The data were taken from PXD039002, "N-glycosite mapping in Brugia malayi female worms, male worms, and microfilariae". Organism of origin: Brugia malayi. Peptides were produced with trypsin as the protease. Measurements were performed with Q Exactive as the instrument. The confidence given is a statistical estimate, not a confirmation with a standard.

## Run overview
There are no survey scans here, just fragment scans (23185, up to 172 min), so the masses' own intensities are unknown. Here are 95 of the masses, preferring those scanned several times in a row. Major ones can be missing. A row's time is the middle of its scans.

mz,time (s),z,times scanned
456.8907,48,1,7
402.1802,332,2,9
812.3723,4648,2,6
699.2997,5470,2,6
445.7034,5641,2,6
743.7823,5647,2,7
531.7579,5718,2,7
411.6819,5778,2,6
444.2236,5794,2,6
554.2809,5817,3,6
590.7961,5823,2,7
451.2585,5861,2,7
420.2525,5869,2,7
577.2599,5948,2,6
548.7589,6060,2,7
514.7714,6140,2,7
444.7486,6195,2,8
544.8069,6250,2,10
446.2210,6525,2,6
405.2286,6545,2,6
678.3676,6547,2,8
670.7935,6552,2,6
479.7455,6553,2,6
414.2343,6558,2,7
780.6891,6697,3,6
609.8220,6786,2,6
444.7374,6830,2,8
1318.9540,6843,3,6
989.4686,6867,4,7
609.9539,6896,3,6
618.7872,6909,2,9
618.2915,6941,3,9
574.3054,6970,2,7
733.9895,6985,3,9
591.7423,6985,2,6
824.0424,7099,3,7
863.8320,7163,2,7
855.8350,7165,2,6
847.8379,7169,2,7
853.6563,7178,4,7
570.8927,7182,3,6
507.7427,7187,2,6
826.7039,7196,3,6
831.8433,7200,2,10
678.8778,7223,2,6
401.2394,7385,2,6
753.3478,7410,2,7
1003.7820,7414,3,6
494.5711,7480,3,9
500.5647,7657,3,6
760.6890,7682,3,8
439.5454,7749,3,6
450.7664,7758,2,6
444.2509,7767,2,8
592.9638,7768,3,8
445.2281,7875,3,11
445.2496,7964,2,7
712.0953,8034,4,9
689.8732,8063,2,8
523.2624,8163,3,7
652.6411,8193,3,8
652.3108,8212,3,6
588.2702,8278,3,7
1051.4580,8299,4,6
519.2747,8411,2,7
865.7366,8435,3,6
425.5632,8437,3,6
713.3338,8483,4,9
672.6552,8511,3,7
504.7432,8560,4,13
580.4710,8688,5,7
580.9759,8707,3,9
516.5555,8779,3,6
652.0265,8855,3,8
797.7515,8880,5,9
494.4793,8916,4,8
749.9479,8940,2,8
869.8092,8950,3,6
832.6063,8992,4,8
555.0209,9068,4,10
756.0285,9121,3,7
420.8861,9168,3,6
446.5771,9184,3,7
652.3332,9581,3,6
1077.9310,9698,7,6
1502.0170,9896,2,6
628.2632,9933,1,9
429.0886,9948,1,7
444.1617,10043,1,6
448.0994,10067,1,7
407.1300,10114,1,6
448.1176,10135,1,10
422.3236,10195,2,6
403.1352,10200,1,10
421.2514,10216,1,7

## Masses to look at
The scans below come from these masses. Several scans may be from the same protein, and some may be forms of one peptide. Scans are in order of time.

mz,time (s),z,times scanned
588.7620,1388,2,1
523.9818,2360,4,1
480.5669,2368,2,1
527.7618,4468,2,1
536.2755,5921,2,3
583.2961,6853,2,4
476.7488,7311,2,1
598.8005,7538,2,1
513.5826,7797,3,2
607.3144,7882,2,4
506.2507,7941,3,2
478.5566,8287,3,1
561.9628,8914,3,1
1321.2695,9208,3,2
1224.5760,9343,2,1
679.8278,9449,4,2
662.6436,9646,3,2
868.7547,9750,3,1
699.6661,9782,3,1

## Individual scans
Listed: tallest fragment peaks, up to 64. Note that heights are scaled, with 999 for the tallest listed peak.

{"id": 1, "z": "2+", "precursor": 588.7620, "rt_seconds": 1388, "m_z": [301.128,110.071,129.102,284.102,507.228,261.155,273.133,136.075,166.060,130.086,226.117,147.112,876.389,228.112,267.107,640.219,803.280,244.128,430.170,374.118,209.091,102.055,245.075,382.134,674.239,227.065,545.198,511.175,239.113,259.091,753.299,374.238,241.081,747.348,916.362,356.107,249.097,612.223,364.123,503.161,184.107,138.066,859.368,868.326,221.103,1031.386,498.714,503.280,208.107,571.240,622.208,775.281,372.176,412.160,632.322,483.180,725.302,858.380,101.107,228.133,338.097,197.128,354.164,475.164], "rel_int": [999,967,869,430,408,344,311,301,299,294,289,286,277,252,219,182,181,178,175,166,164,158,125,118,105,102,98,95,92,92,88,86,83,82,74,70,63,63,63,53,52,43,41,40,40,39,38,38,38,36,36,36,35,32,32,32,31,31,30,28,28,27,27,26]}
Suggested sequence: YHEDEELNK (prob. 99%)
Ions assigned:
imm(K) 101.107
imm(E) 102.055
imm(H) 110.071
y1-H2O 129.102
y1-NH3 130.086
imm(Y) 136.075
y1 147.112
int ED-H2O 227.065
int LN 228.133
int HE-CO 239.113
int EE-H2O 241.081
y2-NH3 244.128
int ED 245.075
int HE-H2O 249.097
int EE 259.091
y2 261.155
int HE 267.107
a2 273.133
b2 301.128
int EEL-H2O 354.164
int EDE-H2O 356.107
int HED-H2O 364.123
int EEL 372.176
int EDE 374.118
y3 374.238
int HED 382.134
b3-H2O 412.160
b3 430.170
y8-NH3++ 498.714
int EDEE 503.161
y4 503.280
y8++ 507.228
int HEDE 511.175
b4 545.198
y5 632.322
b5 674.239
y6 747.348
a6 775.281
b6 803.280
y7-H2O 858.380
y7-NH3 859.368
y7 876.389
b7 916.362

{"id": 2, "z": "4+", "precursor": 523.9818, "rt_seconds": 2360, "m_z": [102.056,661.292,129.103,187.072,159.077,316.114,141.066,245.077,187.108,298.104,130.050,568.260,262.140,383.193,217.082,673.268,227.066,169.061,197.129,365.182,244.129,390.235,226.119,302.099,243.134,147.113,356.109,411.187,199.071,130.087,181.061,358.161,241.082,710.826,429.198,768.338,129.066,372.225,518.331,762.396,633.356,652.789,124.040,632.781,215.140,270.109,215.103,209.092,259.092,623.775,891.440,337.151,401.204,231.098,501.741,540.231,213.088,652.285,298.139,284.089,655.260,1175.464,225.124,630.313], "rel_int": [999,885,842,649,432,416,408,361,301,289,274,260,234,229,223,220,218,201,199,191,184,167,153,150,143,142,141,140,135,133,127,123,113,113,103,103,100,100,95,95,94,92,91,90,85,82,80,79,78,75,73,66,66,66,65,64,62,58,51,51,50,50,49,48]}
Suggested sequence: EGEIEDVGEDEEEDKKDK (prob. 99%)
Ions assigned:
a1 102.056
y1-H2O 129.103
y1-NH3 130.087
y1 147.113
a2 159.077
b2-H2O 169.061
b2 187.072
y3-NH3++ 187.108
int DV 215.103
int EI-CO 215.140
int ED-CO 217.082
int EI-H2O 225.124
int ED-H2O 227.066
int EE-CO 231.098
int EE-H2O 241.082
int EI 243.134
y2-H2O 244.129
int ED 245.077
int EE 259.092
y2 262.140
int GED-H2O 284.089
b3-H2O 298.104
int GED 302.099
b3 316.114
int IED 358.161
y3-H2O 372.225
y3 390.235
a4 401.204
b4-H2O 411.187
b4 429.198
y8-H2O++ 501.741
y4 518.331
b5-H2O 540.231
y9++ 568.260
y10-H2O++ 623.775
y10++ 632.781
y5 633.356
y11-H2O++ 652.285
y11-H2O++ iso1 652.789
b6-H2O 655.260
y11++ 661.292
b6 673.268
y12++ 710.826
y6 762.396
y13++ 768.338
y7 891.440

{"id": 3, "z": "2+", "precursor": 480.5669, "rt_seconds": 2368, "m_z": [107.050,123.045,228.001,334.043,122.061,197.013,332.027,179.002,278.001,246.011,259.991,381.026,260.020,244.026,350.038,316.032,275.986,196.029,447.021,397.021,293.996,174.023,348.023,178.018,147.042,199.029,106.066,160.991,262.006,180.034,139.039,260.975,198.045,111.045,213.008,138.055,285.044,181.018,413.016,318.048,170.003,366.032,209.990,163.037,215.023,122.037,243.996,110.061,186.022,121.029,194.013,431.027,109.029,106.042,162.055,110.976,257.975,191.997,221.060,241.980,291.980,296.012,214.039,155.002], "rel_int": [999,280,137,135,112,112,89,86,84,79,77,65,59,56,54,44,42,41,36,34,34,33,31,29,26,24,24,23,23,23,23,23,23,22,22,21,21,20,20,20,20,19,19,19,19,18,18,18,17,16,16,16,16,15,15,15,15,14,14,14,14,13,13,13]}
Suggested sequence: unidentified

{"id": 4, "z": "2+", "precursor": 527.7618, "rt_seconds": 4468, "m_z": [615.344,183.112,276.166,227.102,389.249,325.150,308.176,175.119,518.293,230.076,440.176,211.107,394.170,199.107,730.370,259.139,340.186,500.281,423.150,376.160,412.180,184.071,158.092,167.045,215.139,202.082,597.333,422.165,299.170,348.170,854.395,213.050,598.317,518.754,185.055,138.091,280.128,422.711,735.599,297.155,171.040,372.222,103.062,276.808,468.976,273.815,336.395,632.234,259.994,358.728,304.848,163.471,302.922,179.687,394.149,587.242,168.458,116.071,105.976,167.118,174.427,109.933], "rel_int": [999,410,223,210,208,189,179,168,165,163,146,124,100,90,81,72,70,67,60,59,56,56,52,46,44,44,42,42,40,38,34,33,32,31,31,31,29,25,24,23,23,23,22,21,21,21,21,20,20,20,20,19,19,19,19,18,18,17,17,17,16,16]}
Suggested sequence: (pyro)-QVNDPELTR (prob. 99%)
Ions assigned:
y1-NH3 158.092
y1 175.119
a2 183.112
int PE-CO 199.107
int ND-CO 202.082
b2 211.107
int LT 215.139
int PE 227.102
int ND 230.076
y2-NH3 259.139
y2 276.166
a3 297.155
y5-H2O++ 299.170
y5++ 308.176
b3 325.150
int PEL 340.186
y3-NH3 372.222
y3 389.249
a4 412.180
b4-H2O 422.165
y7++ 422.711
b4-NH3 423.150
b4 440.176
y4-H2O 500.281
y4 518.293
precursor-H2O++ 518.754
y5-H2O 597.333
y5-NH3 598.317
y5 615.344
y6 730.370

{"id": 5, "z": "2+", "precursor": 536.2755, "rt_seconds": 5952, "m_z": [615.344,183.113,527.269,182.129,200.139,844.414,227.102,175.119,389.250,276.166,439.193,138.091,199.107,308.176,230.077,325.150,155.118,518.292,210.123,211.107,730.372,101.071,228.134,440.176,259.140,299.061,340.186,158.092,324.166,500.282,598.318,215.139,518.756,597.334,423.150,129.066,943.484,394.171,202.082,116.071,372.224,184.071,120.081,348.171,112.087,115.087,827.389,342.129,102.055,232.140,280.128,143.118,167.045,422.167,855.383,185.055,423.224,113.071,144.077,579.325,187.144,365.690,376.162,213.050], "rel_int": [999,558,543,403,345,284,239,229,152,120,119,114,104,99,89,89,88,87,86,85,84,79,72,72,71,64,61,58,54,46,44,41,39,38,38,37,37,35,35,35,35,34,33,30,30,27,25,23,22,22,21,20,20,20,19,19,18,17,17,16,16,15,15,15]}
Compared with scan 4, the neutral mass is about 17.03 Da heavier. The peaks in common include that scan's y1, y2, y3, y4, y5, y5++ and y6. Shifted by that mass: that scan's b2 to 228.134.
Suggested sequence: QVNDPELTR (prob. 99%)
Ions assigned:
a1 101.071
imm(E) 102.055
imm(R-NH3) 112.087
y1-NH3 158.092
y1 175.119
int LT-CO 187.144
int PE-CO 199.107
a2 200.139
int ND-CO 202.082
b2-H2O 210.123
b2-NH3 211.107
int LT 215.139
int PE 227.102
b2 228.134
int ND 230.077
y2-NH3 259.140
y2 276.166
y5++ 308.176
b3-H2O 324.166
b3-NH3 325.150
int PEL 340.186
int DPE 342.129
y6++ 365.690
y3-NH3 372.224
y3 389.250
b4-H2O 439.193
b4-NH3 440.176
y4-H2O 500.282
y4 518.292
precursor-H2O++ 527.269
y5-H2O 597.334
y5-NH3 598.318
y5 615.344
y6 730.372
y7-NH3 827.389
y7 844.414
y8 943.484

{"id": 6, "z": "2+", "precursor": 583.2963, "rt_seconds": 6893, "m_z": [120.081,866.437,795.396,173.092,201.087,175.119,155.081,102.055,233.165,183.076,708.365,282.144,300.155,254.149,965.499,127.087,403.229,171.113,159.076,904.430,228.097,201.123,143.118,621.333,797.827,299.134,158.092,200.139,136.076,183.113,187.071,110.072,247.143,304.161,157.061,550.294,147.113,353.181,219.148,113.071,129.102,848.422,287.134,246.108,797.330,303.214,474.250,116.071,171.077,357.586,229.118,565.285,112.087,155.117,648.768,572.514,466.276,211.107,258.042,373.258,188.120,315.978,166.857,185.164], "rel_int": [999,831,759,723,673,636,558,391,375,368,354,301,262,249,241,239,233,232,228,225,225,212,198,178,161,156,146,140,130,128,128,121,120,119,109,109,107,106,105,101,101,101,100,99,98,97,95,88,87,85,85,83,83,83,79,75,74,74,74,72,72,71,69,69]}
Suggested sequence: EAVASSAFVER (prob. 99%)
Ions assigned:
a1 102.055
imm(R-NH3) 112.087
imm(F) 120.081
int AV-CO 143.118
y1-NH3 158.092
int AS 159.076
int AV 171.113
a2 173.092
y1 175.119
b2-H2O 183.076
b2 201.087
int VE-CO 201.123
int VE-H2O 211.107
int FV-CO 219.148
int ASS-H2O 228.097
int VE 229.118
int ASS 246.108
int FV 247.143
b3-H2O 282.144
y2-NH3 287.134
b3 300.155
y2 304.161
b4-H2O 353.181
y3 403.229
y9-H2O++ 474.250
y4 550.294
y5 621.333
y6 708.365
y7 795.396
y8-H2O 848.422
y8 866.437
y9 965.499

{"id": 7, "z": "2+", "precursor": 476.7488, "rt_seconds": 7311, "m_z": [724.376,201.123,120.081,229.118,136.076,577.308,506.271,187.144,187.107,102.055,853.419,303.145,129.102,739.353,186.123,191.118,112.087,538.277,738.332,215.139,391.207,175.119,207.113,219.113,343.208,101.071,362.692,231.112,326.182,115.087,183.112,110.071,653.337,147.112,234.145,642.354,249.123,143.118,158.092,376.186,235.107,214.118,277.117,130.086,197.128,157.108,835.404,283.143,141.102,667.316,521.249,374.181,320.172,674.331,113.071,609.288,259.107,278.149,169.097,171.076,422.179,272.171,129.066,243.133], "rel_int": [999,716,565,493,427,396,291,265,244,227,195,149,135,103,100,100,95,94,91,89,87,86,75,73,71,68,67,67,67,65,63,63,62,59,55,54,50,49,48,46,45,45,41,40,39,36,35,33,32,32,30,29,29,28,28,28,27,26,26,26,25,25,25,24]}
Suggested sequence: VEFAYRPA (prob. 99%)
Ions assigned:
imm(E) 102.055
imm(R-NH3) 112.087
imm(F) 120.081
imm(Y) 136.076
y2-H2O 169.097
y2 187.107
int FA-CO 191.118
a2 201.123
int AY-CO 207.113
int FA 219.113
b2 229.118
int AY 235.107
int EF-CO 249.123
int EF-H2O 259.107
int EF 277.117
int YR 320.172
y3-NH3 326.182
y3 343.208
y6++ 362.692
b3 376.186
int AYR 391.207
y4 506.271
int FAYR 538.277
y5 577.308
y6 724.376
y7-H2O 835.404
y7 853.419

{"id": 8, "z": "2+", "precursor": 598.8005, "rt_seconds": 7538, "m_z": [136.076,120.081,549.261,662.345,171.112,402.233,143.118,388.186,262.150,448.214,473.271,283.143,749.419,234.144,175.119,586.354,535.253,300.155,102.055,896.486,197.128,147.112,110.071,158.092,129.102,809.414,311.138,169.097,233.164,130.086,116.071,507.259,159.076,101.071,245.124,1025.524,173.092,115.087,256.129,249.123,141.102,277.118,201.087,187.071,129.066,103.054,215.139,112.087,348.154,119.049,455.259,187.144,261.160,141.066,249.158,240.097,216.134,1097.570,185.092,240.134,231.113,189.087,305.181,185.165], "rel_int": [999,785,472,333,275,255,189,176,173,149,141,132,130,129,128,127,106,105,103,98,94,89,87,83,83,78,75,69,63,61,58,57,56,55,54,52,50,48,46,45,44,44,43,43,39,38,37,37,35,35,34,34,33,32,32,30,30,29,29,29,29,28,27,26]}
Suggested sequence: (pyro)-QIYFITGESR (prob. 99%)
Ions assigned:
imm(Q) 101.071
imm(E) 102.055
imm(R-NH3) 112.087
imm(F) 120.081
imm(Y) 136.076
int TG-H2O 141.066
y1-NH3 158.092
int TG 159.076
y1 175.119
int GE 187.071
int IT-CO 187.144
a2 197.128
int IT 215.139
int FI-CO 233.164
y2-NH3 245.124
int FI 261.160
y2 262.150
int YF-CO 283.143
int YF 311.138
b3 388.186
y4 448.214
a4 507.259
b4 535.253
y5 549.261
y6 662.345
y7 809.414
Probably mixed in: VAEFYIAPASK/2 at m/z 598.32, with y1 147.112, b2 171.112, y2 234.144, b3 300.155, y3 305.181, y4 402.233, y5 473.271, y6 586.354, y7 749.419, y8 896.486, y9 1025.524

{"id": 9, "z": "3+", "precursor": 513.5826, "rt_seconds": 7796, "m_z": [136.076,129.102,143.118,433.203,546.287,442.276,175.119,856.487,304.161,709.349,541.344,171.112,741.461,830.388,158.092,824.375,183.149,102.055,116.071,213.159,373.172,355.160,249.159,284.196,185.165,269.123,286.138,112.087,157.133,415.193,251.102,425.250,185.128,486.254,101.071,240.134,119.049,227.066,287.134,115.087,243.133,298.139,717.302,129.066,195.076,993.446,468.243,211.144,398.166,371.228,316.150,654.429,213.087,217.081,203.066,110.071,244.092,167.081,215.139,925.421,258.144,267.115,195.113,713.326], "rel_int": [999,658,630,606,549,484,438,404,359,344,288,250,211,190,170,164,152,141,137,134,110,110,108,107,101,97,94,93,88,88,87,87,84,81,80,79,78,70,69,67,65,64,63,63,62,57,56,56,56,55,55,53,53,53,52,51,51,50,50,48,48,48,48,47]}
Suggested sequence: IKEDQTDYLEER (prob. 99%)
Ions assigned:
imm(Q) 101.071
imm(E) 102.055
imm(R-NH3) 112.087
imm(Y) 136.076
y1-NH3 158.092
y1 175.119
int LE-CO 215.139
int TD 217.081
int KE-H2O 240.134
int LE 243.133
int DQ 244.092
int KE 258.144
y2-NH3 287.134
y2 304.161
int KED-H2O 355.160
b3 371.228
int KED 373.172
y3-H2O 415.193
y3 433.203
b4-H2O 468.243
b4 486.254
y4 546.287
y5 709.349
y11++ 713.326
y6 824.375
b7 830.388
y7 925.421
b8 993.446

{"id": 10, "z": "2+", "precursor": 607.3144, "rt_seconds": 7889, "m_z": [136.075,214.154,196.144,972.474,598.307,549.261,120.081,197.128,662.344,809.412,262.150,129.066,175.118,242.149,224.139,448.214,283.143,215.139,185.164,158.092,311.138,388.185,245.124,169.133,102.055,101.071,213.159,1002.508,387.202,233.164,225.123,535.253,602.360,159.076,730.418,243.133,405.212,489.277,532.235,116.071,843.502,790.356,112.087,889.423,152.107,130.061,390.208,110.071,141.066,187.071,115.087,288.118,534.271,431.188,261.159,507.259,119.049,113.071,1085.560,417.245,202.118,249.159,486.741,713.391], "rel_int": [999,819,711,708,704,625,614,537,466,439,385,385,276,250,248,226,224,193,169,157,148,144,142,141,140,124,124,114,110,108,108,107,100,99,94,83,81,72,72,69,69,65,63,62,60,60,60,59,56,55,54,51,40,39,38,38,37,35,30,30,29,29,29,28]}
Relative to scan 8, this peptide measures about 17.03 Da heavier. The peaks in common include that scan's y1, y2, y4, y5, y6 and y7. Shifted by that mass: scan 8's b3 to 405.212.
Suggested sequence: QIYFITGESR (prob. 99%)
Ions assigned:
a1 101.071
imm(E) 102.055
imm(R-NH3) 112.087
imm(F) 120.081
imm(Y) 136.075
int TG-H2O 141.066
y1-NH3 158.092
int TG 159.076
y1 175.118
int GE 187.071
int IT-H2O 197.128
a2 214.154
int IT 215.139
b2-H2O 224.139
b2-NH3 225.123
int FI-CO 233.164
b2 242.149
y2-NH3 245.124
int FI 261.159
y2 262.150
int YF-CO 283.143
int TGE 288.118
int YF 311.138
b3-H2O 387.202
b3-NH3 388.185
b3 405.212
y4-NH3 431.188
y4 448.214
y8++ 486.741
y5-NH3 532.235
b4-H2O 534.271
b4-NH3 535.253
y5 549.261
precursor-H2O++ 598.307
y6 662.344
y7 809.412
y8 972.474
y9 1085.560

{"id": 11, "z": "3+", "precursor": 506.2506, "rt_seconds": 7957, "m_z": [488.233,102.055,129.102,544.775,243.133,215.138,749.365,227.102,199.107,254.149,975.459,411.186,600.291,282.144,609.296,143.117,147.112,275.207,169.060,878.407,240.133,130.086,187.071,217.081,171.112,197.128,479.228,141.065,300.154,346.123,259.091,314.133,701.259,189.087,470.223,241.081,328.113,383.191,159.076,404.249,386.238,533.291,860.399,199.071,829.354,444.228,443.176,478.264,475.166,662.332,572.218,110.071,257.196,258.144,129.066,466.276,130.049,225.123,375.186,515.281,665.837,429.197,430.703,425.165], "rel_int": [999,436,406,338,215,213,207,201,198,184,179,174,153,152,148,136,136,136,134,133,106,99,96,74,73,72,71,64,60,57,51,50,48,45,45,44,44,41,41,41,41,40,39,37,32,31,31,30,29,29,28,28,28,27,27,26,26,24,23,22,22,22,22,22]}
Suggested sequence: EGLELPESEEEKK (prob. 99%)
Ions assigned:
a1 102.055
y1-H2O 129.102
y1-NH3 130.086
int GL-CO 143.117
y1 147.112
a2 159.076
b2-H2O 169.060
int GL 171.112
b2 187.071
int ES-CO 189.087
int ES-H2O 199.071
int PE-CO 199.107
int LE-CO 215.138
int ES 217.081
int LE-H2O 225.123
int PE 227.102
int EE-H2O 241.081
int LE 243.133
y2-H2O 257.196
y4-H2O++ 258.144
int EE 259.091
y2 275.207
b3-H2O 282.144
b3 300.154
int PES 314.133
int ESE-H2O 328.113
int ESE 346.123
y6++ 375.186
y3-H2O 386.238
y3 404.249
b4-H2O 411.186
b4 429.197
y7-H2O++ 430.703
int PESE 443.176
y11+++ 444.228
int ESEE 475.166
y8-H2O++ 479.228
y8++ 488.233
y4-H2O 515.281
y4 533.291
y9++ 544.775
int PESEE 572.218
y10-H2O++ 600.291
y10++ 609.296
y5 662.332
y11++ 665.837
int PESEEE 701.259
y6 749.365
y7-H2O 860.399
y7 878.407
y8 975.459

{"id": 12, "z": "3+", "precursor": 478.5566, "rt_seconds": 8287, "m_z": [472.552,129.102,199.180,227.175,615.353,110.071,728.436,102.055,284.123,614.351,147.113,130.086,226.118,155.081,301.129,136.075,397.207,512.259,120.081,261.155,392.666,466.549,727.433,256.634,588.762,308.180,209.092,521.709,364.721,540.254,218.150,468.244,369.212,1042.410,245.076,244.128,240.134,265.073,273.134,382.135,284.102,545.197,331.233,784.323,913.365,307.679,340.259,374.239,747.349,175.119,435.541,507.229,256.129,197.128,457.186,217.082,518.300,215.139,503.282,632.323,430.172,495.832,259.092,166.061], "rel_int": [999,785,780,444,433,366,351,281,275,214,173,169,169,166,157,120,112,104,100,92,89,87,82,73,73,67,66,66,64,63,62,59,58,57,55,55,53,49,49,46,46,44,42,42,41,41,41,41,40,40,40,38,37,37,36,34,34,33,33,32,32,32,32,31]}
Compared with scan 1, this peptide measures about 257.14 Da heavier. Shared peaks include that scan's y1, y2, y3, y4, y5, y6 and y8++.
Suggested sequence: EKYHEDEELNK (prob. 99%)
Ions assigned:
a1 102.055
imm(H) 110.071
y1-H2O 129.102
y1-NH3 130.086
imm(Y) 136.075
y1 147.113
b2-H2O 240.134
y2-NH3 244.128
y2 261.155
y3 374.239
int HED 382.135
b6-H2O++ 392.666
int YHE 430.172
y10+++ 435.541
b7-H2O++ 457.186
precursor-H2O+++ 472.552
y4 503.282
y8++ 507.229
b8-H2O++ 521.709
b4-H2O 540.254
int YHED 545.197
y9++ 588.762
y5 632.323
y6 747.349
b6-H2O 784.323
b7-H2O 913.365
b8-H2O 1042.410

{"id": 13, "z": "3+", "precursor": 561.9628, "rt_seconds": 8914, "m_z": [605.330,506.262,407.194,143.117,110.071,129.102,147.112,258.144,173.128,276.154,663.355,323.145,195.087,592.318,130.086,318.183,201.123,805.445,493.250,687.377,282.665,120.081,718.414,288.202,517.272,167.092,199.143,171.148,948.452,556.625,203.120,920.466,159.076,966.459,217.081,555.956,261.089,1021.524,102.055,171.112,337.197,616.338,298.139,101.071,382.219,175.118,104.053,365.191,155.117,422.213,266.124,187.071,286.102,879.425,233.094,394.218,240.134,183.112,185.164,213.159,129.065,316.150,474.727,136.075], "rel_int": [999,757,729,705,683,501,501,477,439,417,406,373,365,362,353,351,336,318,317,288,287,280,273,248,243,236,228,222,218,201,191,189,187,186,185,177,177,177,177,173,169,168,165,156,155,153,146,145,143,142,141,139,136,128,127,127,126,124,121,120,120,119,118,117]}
Suggested sequence: GLGHQVATDSLVVMEK (prob. 99%)
Ions assigned:
imm(Q) 101.071
imm(E) 102.055
imm(M) 104.053
imm(H) 110.071
y1-H2O 129.102
y1-NH3 130.086
a2 143.117
y1 147.112
int GH-CO 167.092
b2 171.112
int VV-CO 171.148
int SL-CO 173.128
int SL-H2O 183.112
int LV-CO 185.164
int GH 195.087
int VV 199.143
int SL 201.123
int LV 213.159
int TD 217.081
int ME-CO 233.094
y2-H2O 258.144
int ME 261.089
int HQ 266.124
y2 276.154
int DSL-H2O 298.139
int DSL 316.150
int GHQ 323.145
a4 337.197
b4 365.191
y7-H2O++ 394.218
y3 407.194
int GHQV 422.213
b10-H2O++ 474.727
b5 493.250
y4 506.262
precursor-H2O+++ 555.956
b6 592.318
y5 605.330
b7 663.355
y6 718.414
y7 805.445
b9 879.425
y8 920.466
b10-H2O 948.452
b10 966.459
y9 1021.524

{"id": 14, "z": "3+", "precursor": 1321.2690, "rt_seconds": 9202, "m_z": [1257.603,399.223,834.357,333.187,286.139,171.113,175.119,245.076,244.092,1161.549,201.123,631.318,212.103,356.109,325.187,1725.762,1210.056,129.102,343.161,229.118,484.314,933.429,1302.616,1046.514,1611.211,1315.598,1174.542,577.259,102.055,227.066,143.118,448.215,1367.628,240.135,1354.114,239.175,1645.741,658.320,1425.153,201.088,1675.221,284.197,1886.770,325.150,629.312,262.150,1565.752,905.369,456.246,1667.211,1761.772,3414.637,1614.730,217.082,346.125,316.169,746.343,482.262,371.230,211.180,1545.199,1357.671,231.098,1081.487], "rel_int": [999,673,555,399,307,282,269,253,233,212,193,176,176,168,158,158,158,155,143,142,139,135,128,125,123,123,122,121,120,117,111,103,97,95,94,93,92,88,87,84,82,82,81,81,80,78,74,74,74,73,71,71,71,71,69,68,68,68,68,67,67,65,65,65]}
Suggested sequence: LGLDITEDEEDEAIASVSGEKDEC(cam)VPNLVGAEEDASR (prob. 99%)
Ions assigned:
imm(E) 102.055
a2 143.118
b2 171.113
y1 175.119
int EA 201.088
int LD-CO 201.123
int PN 212.103
int ED-CO 217.082
int ED-H2O 227.066
int LD 229.118
int TE 231.098
int ED 245.076
y2 262.150
b3 284.197
int GLD 286.139
int PNL 325.187
y3 333.187
int TED 346.125
a4 371.230
b4 399.223
y4 448.215
y5 577.259
y12++ 629.312
y8 834.357
y9 933.429
y10 1046.514
y20++ 1081.487
y22++ 1174.542
y23++ 1210.056
y12 1257.603
precursor-NH3+++ 1315.598
b15 1614.730
y15 1645.741
y31++ 1675.221
y32++ 1725.762

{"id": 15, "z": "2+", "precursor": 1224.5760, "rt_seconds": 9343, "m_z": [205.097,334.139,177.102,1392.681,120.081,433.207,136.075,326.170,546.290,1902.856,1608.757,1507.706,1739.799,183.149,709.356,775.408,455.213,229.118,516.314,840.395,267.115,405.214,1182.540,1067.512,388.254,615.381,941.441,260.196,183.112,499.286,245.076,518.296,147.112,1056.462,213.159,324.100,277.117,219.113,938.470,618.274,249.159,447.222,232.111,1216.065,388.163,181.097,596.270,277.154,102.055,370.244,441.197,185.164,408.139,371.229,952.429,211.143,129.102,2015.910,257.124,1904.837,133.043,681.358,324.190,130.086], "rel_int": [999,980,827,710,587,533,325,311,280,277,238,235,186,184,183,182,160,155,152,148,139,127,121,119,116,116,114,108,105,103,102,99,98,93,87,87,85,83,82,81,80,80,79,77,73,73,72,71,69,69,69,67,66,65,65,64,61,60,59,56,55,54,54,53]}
Suggested sequence: GFEVIYMTDPIDEYC(cam)VQQLK (prob. 99%)
Ions assigned:
imm(E) 102.055
imm(F) 120.081
y1-H2O 129.102
y1-NH3 130.086
imm(C(cam)) 133.043
imm(Y) 136.075
y1 147.112
a2 177.102
int PI-CO 183.149
int VI-CO 185.164
b2 205.097
int PI 211.143
int VI 213.159
int EV 229.118
int DE 245.076
int IY-CO 249.159
int QQ 257.124
y2 260.196
int FE 277.117
int IY 277.154
int YC(cam) 324.100
int DPI 326.170
b3 334.139
y3-H2O 370.244
y3-NH3 371.229
int C(cam)VQ 388.163
y3 388.254
a4 405.214
int DEY 408.139
b4 433.207
int DPID 441.197
int PIDE 455.213
y4-NH3 499.286
y4 516.314
a5 518.296
b5 546.290
y5 615.381
int PIDEY 618.274
a6 681.358
b6 709.356
y6 775.408
b7 840.395
y7 938.470
b8 941.441
b9 1056.462
y8 1067.512
y9 1182.540
precursor-NH3++ 1216.065
y11 1392.681
y12 1507.706
y13 1608.757
y14 1739.799
y15 1902.856

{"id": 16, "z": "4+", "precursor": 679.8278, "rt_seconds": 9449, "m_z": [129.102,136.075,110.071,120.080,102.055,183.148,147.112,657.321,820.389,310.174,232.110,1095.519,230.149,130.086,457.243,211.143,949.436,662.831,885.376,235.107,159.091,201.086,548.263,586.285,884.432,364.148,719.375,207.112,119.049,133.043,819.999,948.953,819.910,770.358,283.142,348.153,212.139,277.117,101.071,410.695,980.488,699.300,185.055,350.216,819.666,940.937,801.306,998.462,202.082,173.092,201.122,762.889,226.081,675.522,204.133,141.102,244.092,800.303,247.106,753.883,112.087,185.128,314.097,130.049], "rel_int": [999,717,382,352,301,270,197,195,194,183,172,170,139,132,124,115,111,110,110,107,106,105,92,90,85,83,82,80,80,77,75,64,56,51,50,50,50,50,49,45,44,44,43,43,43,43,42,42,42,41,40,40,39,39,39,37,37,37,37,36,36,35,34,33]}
Suggested sequence: TKPIWTRNPDDISNEEYAEFYK (prob. 99%)
Ions assigned:
imm(E) 102.055
imm(R-NH3) 112.087
imm(F) 120.080
y1-H2O 129.102
y1-NH3 130.086
imm(Y) 136.075
y1 147.112
imm(W) 159.091
int AE-CO 173.092
int PI-CO 183.148
int AE 201.086
int IS 201.122
int SN 202.082
int YA-CO 207.112
int PI 211.143
b2-H2O 212.139
int NE-H2O 226.081
b2 230.149
int YA 235.107
int NE 244.092
int EF 277.117
y2 310.174
int AEF 348.153
int EYA 364.148
y6++ 410.695
y3 457.243
y4 586.285
y5 657.321
b11++ 662.831
b12++ 719.375
b13-H2O++ 753.883
b13++ 762.889
b14++ 819.910
y6 820.389
b15++ 884.432
b16++ 948.953

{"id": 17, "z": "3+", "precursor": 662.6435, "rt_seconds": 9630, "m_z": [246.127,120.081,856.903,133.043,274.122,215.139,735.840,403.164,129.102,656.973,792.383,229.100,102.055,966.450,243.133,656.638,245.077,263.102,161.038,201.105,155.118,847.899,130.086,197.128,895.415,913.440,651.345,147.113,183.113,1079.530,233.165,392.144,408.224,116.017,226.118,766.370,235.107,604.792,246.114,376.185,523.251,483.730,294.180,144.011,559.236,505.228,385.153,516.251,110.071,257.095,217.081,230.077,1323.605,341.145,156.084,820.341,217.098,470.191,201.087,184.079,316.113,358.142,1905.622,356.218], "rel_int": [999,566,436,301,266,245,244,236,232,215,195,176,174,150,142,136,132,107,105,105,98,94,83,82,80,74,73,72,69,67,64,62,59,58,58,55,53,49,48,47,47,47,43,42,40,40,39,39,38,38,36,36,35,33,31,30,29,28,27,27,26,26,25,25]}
Suggested sequence: C(cam)LELFDEIAEDKDNFK (prob. 99%)
Ions assigned:
imm(E) 102.055
imm(F) 120.081
y1-H2O 129.102
y1-NH3 130.086
a1 133.043
y1 147.113
int AE 201.087
int LE-CO 215.139
int DE-CO 217.081
int DN 230.077
int FD-CO 235.107
int LE 243.133
int DE 245.077
a2 246.127
int FD 263.102
b2 274.122
y2 294.180
int AED 316.113
int LEL 356.218
int LFD 376.185
b3-H2O 385.153
int FDE 392.144
b3 403.164
y3 408.224
y8++ 483.730
int ELFD 505.228
b4 516.251
y4 523.251
y10++ 604.792
y5 651.345
precursor-H2O+++ 656.638
precursor-NH3+++ 656.973
y12++ 735.840
y6 766.370
y13++ 792.383
y14-H2O++ 847.899
y14++ 856.903
y7 895.415
y15++ 913.440
y8 966.450
y9 1079.530
y11 1323.605

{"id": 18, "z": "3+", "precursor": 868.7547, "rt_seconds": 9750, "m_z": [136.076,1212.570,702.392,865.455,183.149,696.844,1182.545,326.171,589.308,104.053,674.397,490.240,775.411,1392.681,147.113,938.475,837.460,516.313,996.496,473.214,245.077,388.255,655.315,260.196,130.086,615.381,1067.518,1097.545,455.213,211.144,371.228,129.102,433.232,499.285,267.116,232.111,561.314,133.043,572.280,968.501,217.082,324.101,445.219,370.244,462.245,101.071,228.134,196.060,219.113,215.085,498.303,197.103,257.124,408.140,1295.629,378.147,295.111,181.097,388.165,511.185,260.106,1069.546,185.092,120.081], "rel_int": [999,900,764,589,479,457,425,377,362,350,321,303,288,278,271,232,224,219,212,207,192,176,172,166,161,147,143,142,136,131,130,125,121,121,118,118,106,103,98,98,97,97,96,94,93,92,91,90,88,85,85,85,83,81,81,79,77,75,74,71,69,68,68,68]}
Relative to scan 15, this peptide measures about 156.10 Da heavier. Shared peaks include scan 15's y3, y4, y5, y6, y7, y8, y9 and y11. Shifted by that mass: that scan's b3 to 490.240 (b4 here), b4 to 589.308 (b5 here), b5 to 702.392 (b6 here), b6 to 865.455 (b7 here), b7 to 996.496 (b8 here).
Suggested sequence: RGFEVIYMTDPIDEYC(cam)VQQLK (prob. 99%)
Ions assigned:
imm(Q) 101.071
imm(M) 104.053
imm(F) 120.081
y1-H2O 129.102
y1-NH3 130.086
imm(C(cam)) 133.043
imm(Y) 136.076
y1 147.113
int PI-CO 183.149
b2-NH3 197.103
int PI 211.144
int TD 217.082
int VQ 228.134
int C(cam)V-CO 232.111
int DE 245.077
int QQ 257.124
int C(cam)V 260.106
y2 260.196
int YM-CO 267.116
int YM 295.111
int YC(cam) 324.101
int DPI 326.171
y3-H2O 370.244
y3-NH3 371.228
int C(cam)VQ 388.165
y3 388.255
int DEY 408.140
b7++ 433.232
int PIDE 455.213
a4 462.245
b4-NH3 473.214
b4 490.240
y4-H2O 498.303
y4-NH3 499.285
int YMTD 511.185
y4 516.313
a5 561.314
b5-NH3 572.280
b5 589.308
y5 615.381
b11++ 655.315
a6 674.397
y11++ 696.844
b6 702.392
y6 775.411
a7 837.460
b7 865.455
y7 938.475
a8 968.501
b8 996.496
y8 1067.518
a9 1069.546
b9 1097.545
y9 1182.545
b10 1212.570
y10 1295.629
y11 1392.681

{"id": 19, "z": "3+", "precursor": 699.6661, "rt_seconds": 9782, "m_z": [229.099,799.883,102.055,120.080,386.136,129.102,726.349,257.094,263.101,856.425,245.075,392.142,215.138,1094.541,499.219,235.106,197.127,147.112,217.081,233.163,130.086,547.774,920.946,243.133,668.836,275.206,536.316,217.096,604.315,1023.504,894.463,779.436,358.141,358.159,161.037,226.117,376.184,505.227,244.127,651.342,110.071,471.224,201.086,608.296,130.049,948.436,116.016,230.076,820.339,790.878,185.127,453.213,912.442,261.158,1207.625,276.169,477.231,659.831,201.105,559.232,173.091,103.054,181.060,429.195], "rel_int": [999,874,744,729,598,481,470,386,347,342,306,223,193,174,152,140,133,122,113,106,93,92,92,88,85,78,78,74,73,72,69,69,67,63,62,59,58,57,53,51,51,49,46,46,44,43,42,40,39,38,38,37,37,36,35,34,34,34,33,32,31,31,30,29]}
Suggested sequence: C(pyrocam)LELFDEIAEDKDNFKK (prob. 75%)
Ions assigned:
imm(E) 102.055
a1 116.016
imm(F) 120.080
y1-H2O 129.102
y1-NH3 130.086
y1 147.112
int AE-CO 173.091
int IA 185.127
int AE 201.086
int LE-CO 215.138
int DE-CO 217.081
a2 229.099
int DN 230.076
int LF-CO 233.163
int FD-CO 235.106
int LE 243.133
int DK 244.127
int DE 245.075
b2 257.094
int LF 261.158
int FD 263.101
y2 275.206
int FK 276.169
a3 358.141
int DEI 358.159
int LFD 376.184
b3 386.136
int FDE 392.142
int DEIA 429.195
a4 471.224
b4 499.219
int ELFD 505.227
y4 536.316
y9++ 547.774
y10++ 604.315
y5 651.342
y11-H2O++ 659.831
y11++ 668.836
y12++ 726.349
y6 779.436
y13-H2O++ 790.878
y13++ 799.883
y14++ 856.425
y7 894.463
y15++ 920.946
y8 1023.504
y9 1094.541
y10 1207.625

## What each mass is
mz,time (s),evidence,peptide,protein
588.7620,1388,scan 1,YHEDEELNK,bma-hsp-90
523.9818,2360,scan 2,EGEIEDVGEDEEEDKKDK,bma-hsp-90
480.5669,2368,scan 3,unknown,-
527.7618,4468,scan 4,(pyro)-QVNDPELTR,bma-hsp-90
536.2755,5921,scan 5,QVNDPELTR,bma-hsp-90
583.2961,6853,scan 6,EAVASSAFVER,bma-hsp-90
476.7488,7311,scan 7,VEFAYRPA,Bm8593 (A0A0J9Y9I6)
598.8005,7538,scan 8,(pyro)-QIYFITGESR,bma-hsp-90
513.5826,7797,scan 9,IKEDQTDYLEER,bma-hsp-90
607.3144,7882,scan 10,QIYFITGESR,bma-hsp-90
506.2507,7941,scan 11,EGLELPESEEEKK,bma-hsp-90
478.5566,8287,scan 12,EKYHEDEELNK,bma-hsp-90
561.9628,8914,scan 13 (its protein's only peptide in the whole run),GLGHQVATDSLVVMEK,Bm1_49220 (rests on one peptide)
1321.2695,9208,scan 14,LGLDITEDEEDEAIASVSGEKDEC(cam)VPNLVGAEEDASR,bma-hsp-90
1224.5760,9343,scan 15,GFEVIYMTDPIDEYC(cam)VQQLK,bma-hsp-90
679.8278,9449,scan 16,TKPIWTRNPDDISNEEYAEFYK,bma-hsp-90
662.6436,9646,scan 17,C(cam)LELFDEIAEDKDNFK,bma-hsp-90
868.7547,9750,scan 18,RGFEVIYMTDPIDEYC(cam)VQQLK,bma-hsp-90
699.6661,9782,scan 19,C(pyrocam)LELFDEIAEDKDNFKK (uncertain),"bma-hsp-90, if the peptide is right"

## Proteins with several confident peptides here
- Scans 1, 2, 4, 5, 6, 8, 9, 10, 11, 12, 14, 15, 16, 17 and 18: 13 peptides of Heat shock protein 90 (bma-hsp-90, A0A0H5S7Y7). These scans cover residues 164-172, 180-191, 238-255, 264-296, 402-417, 472-492, 496-516, 529-541 and 676-712 of its 717 residues. Scan 19 may belong here too.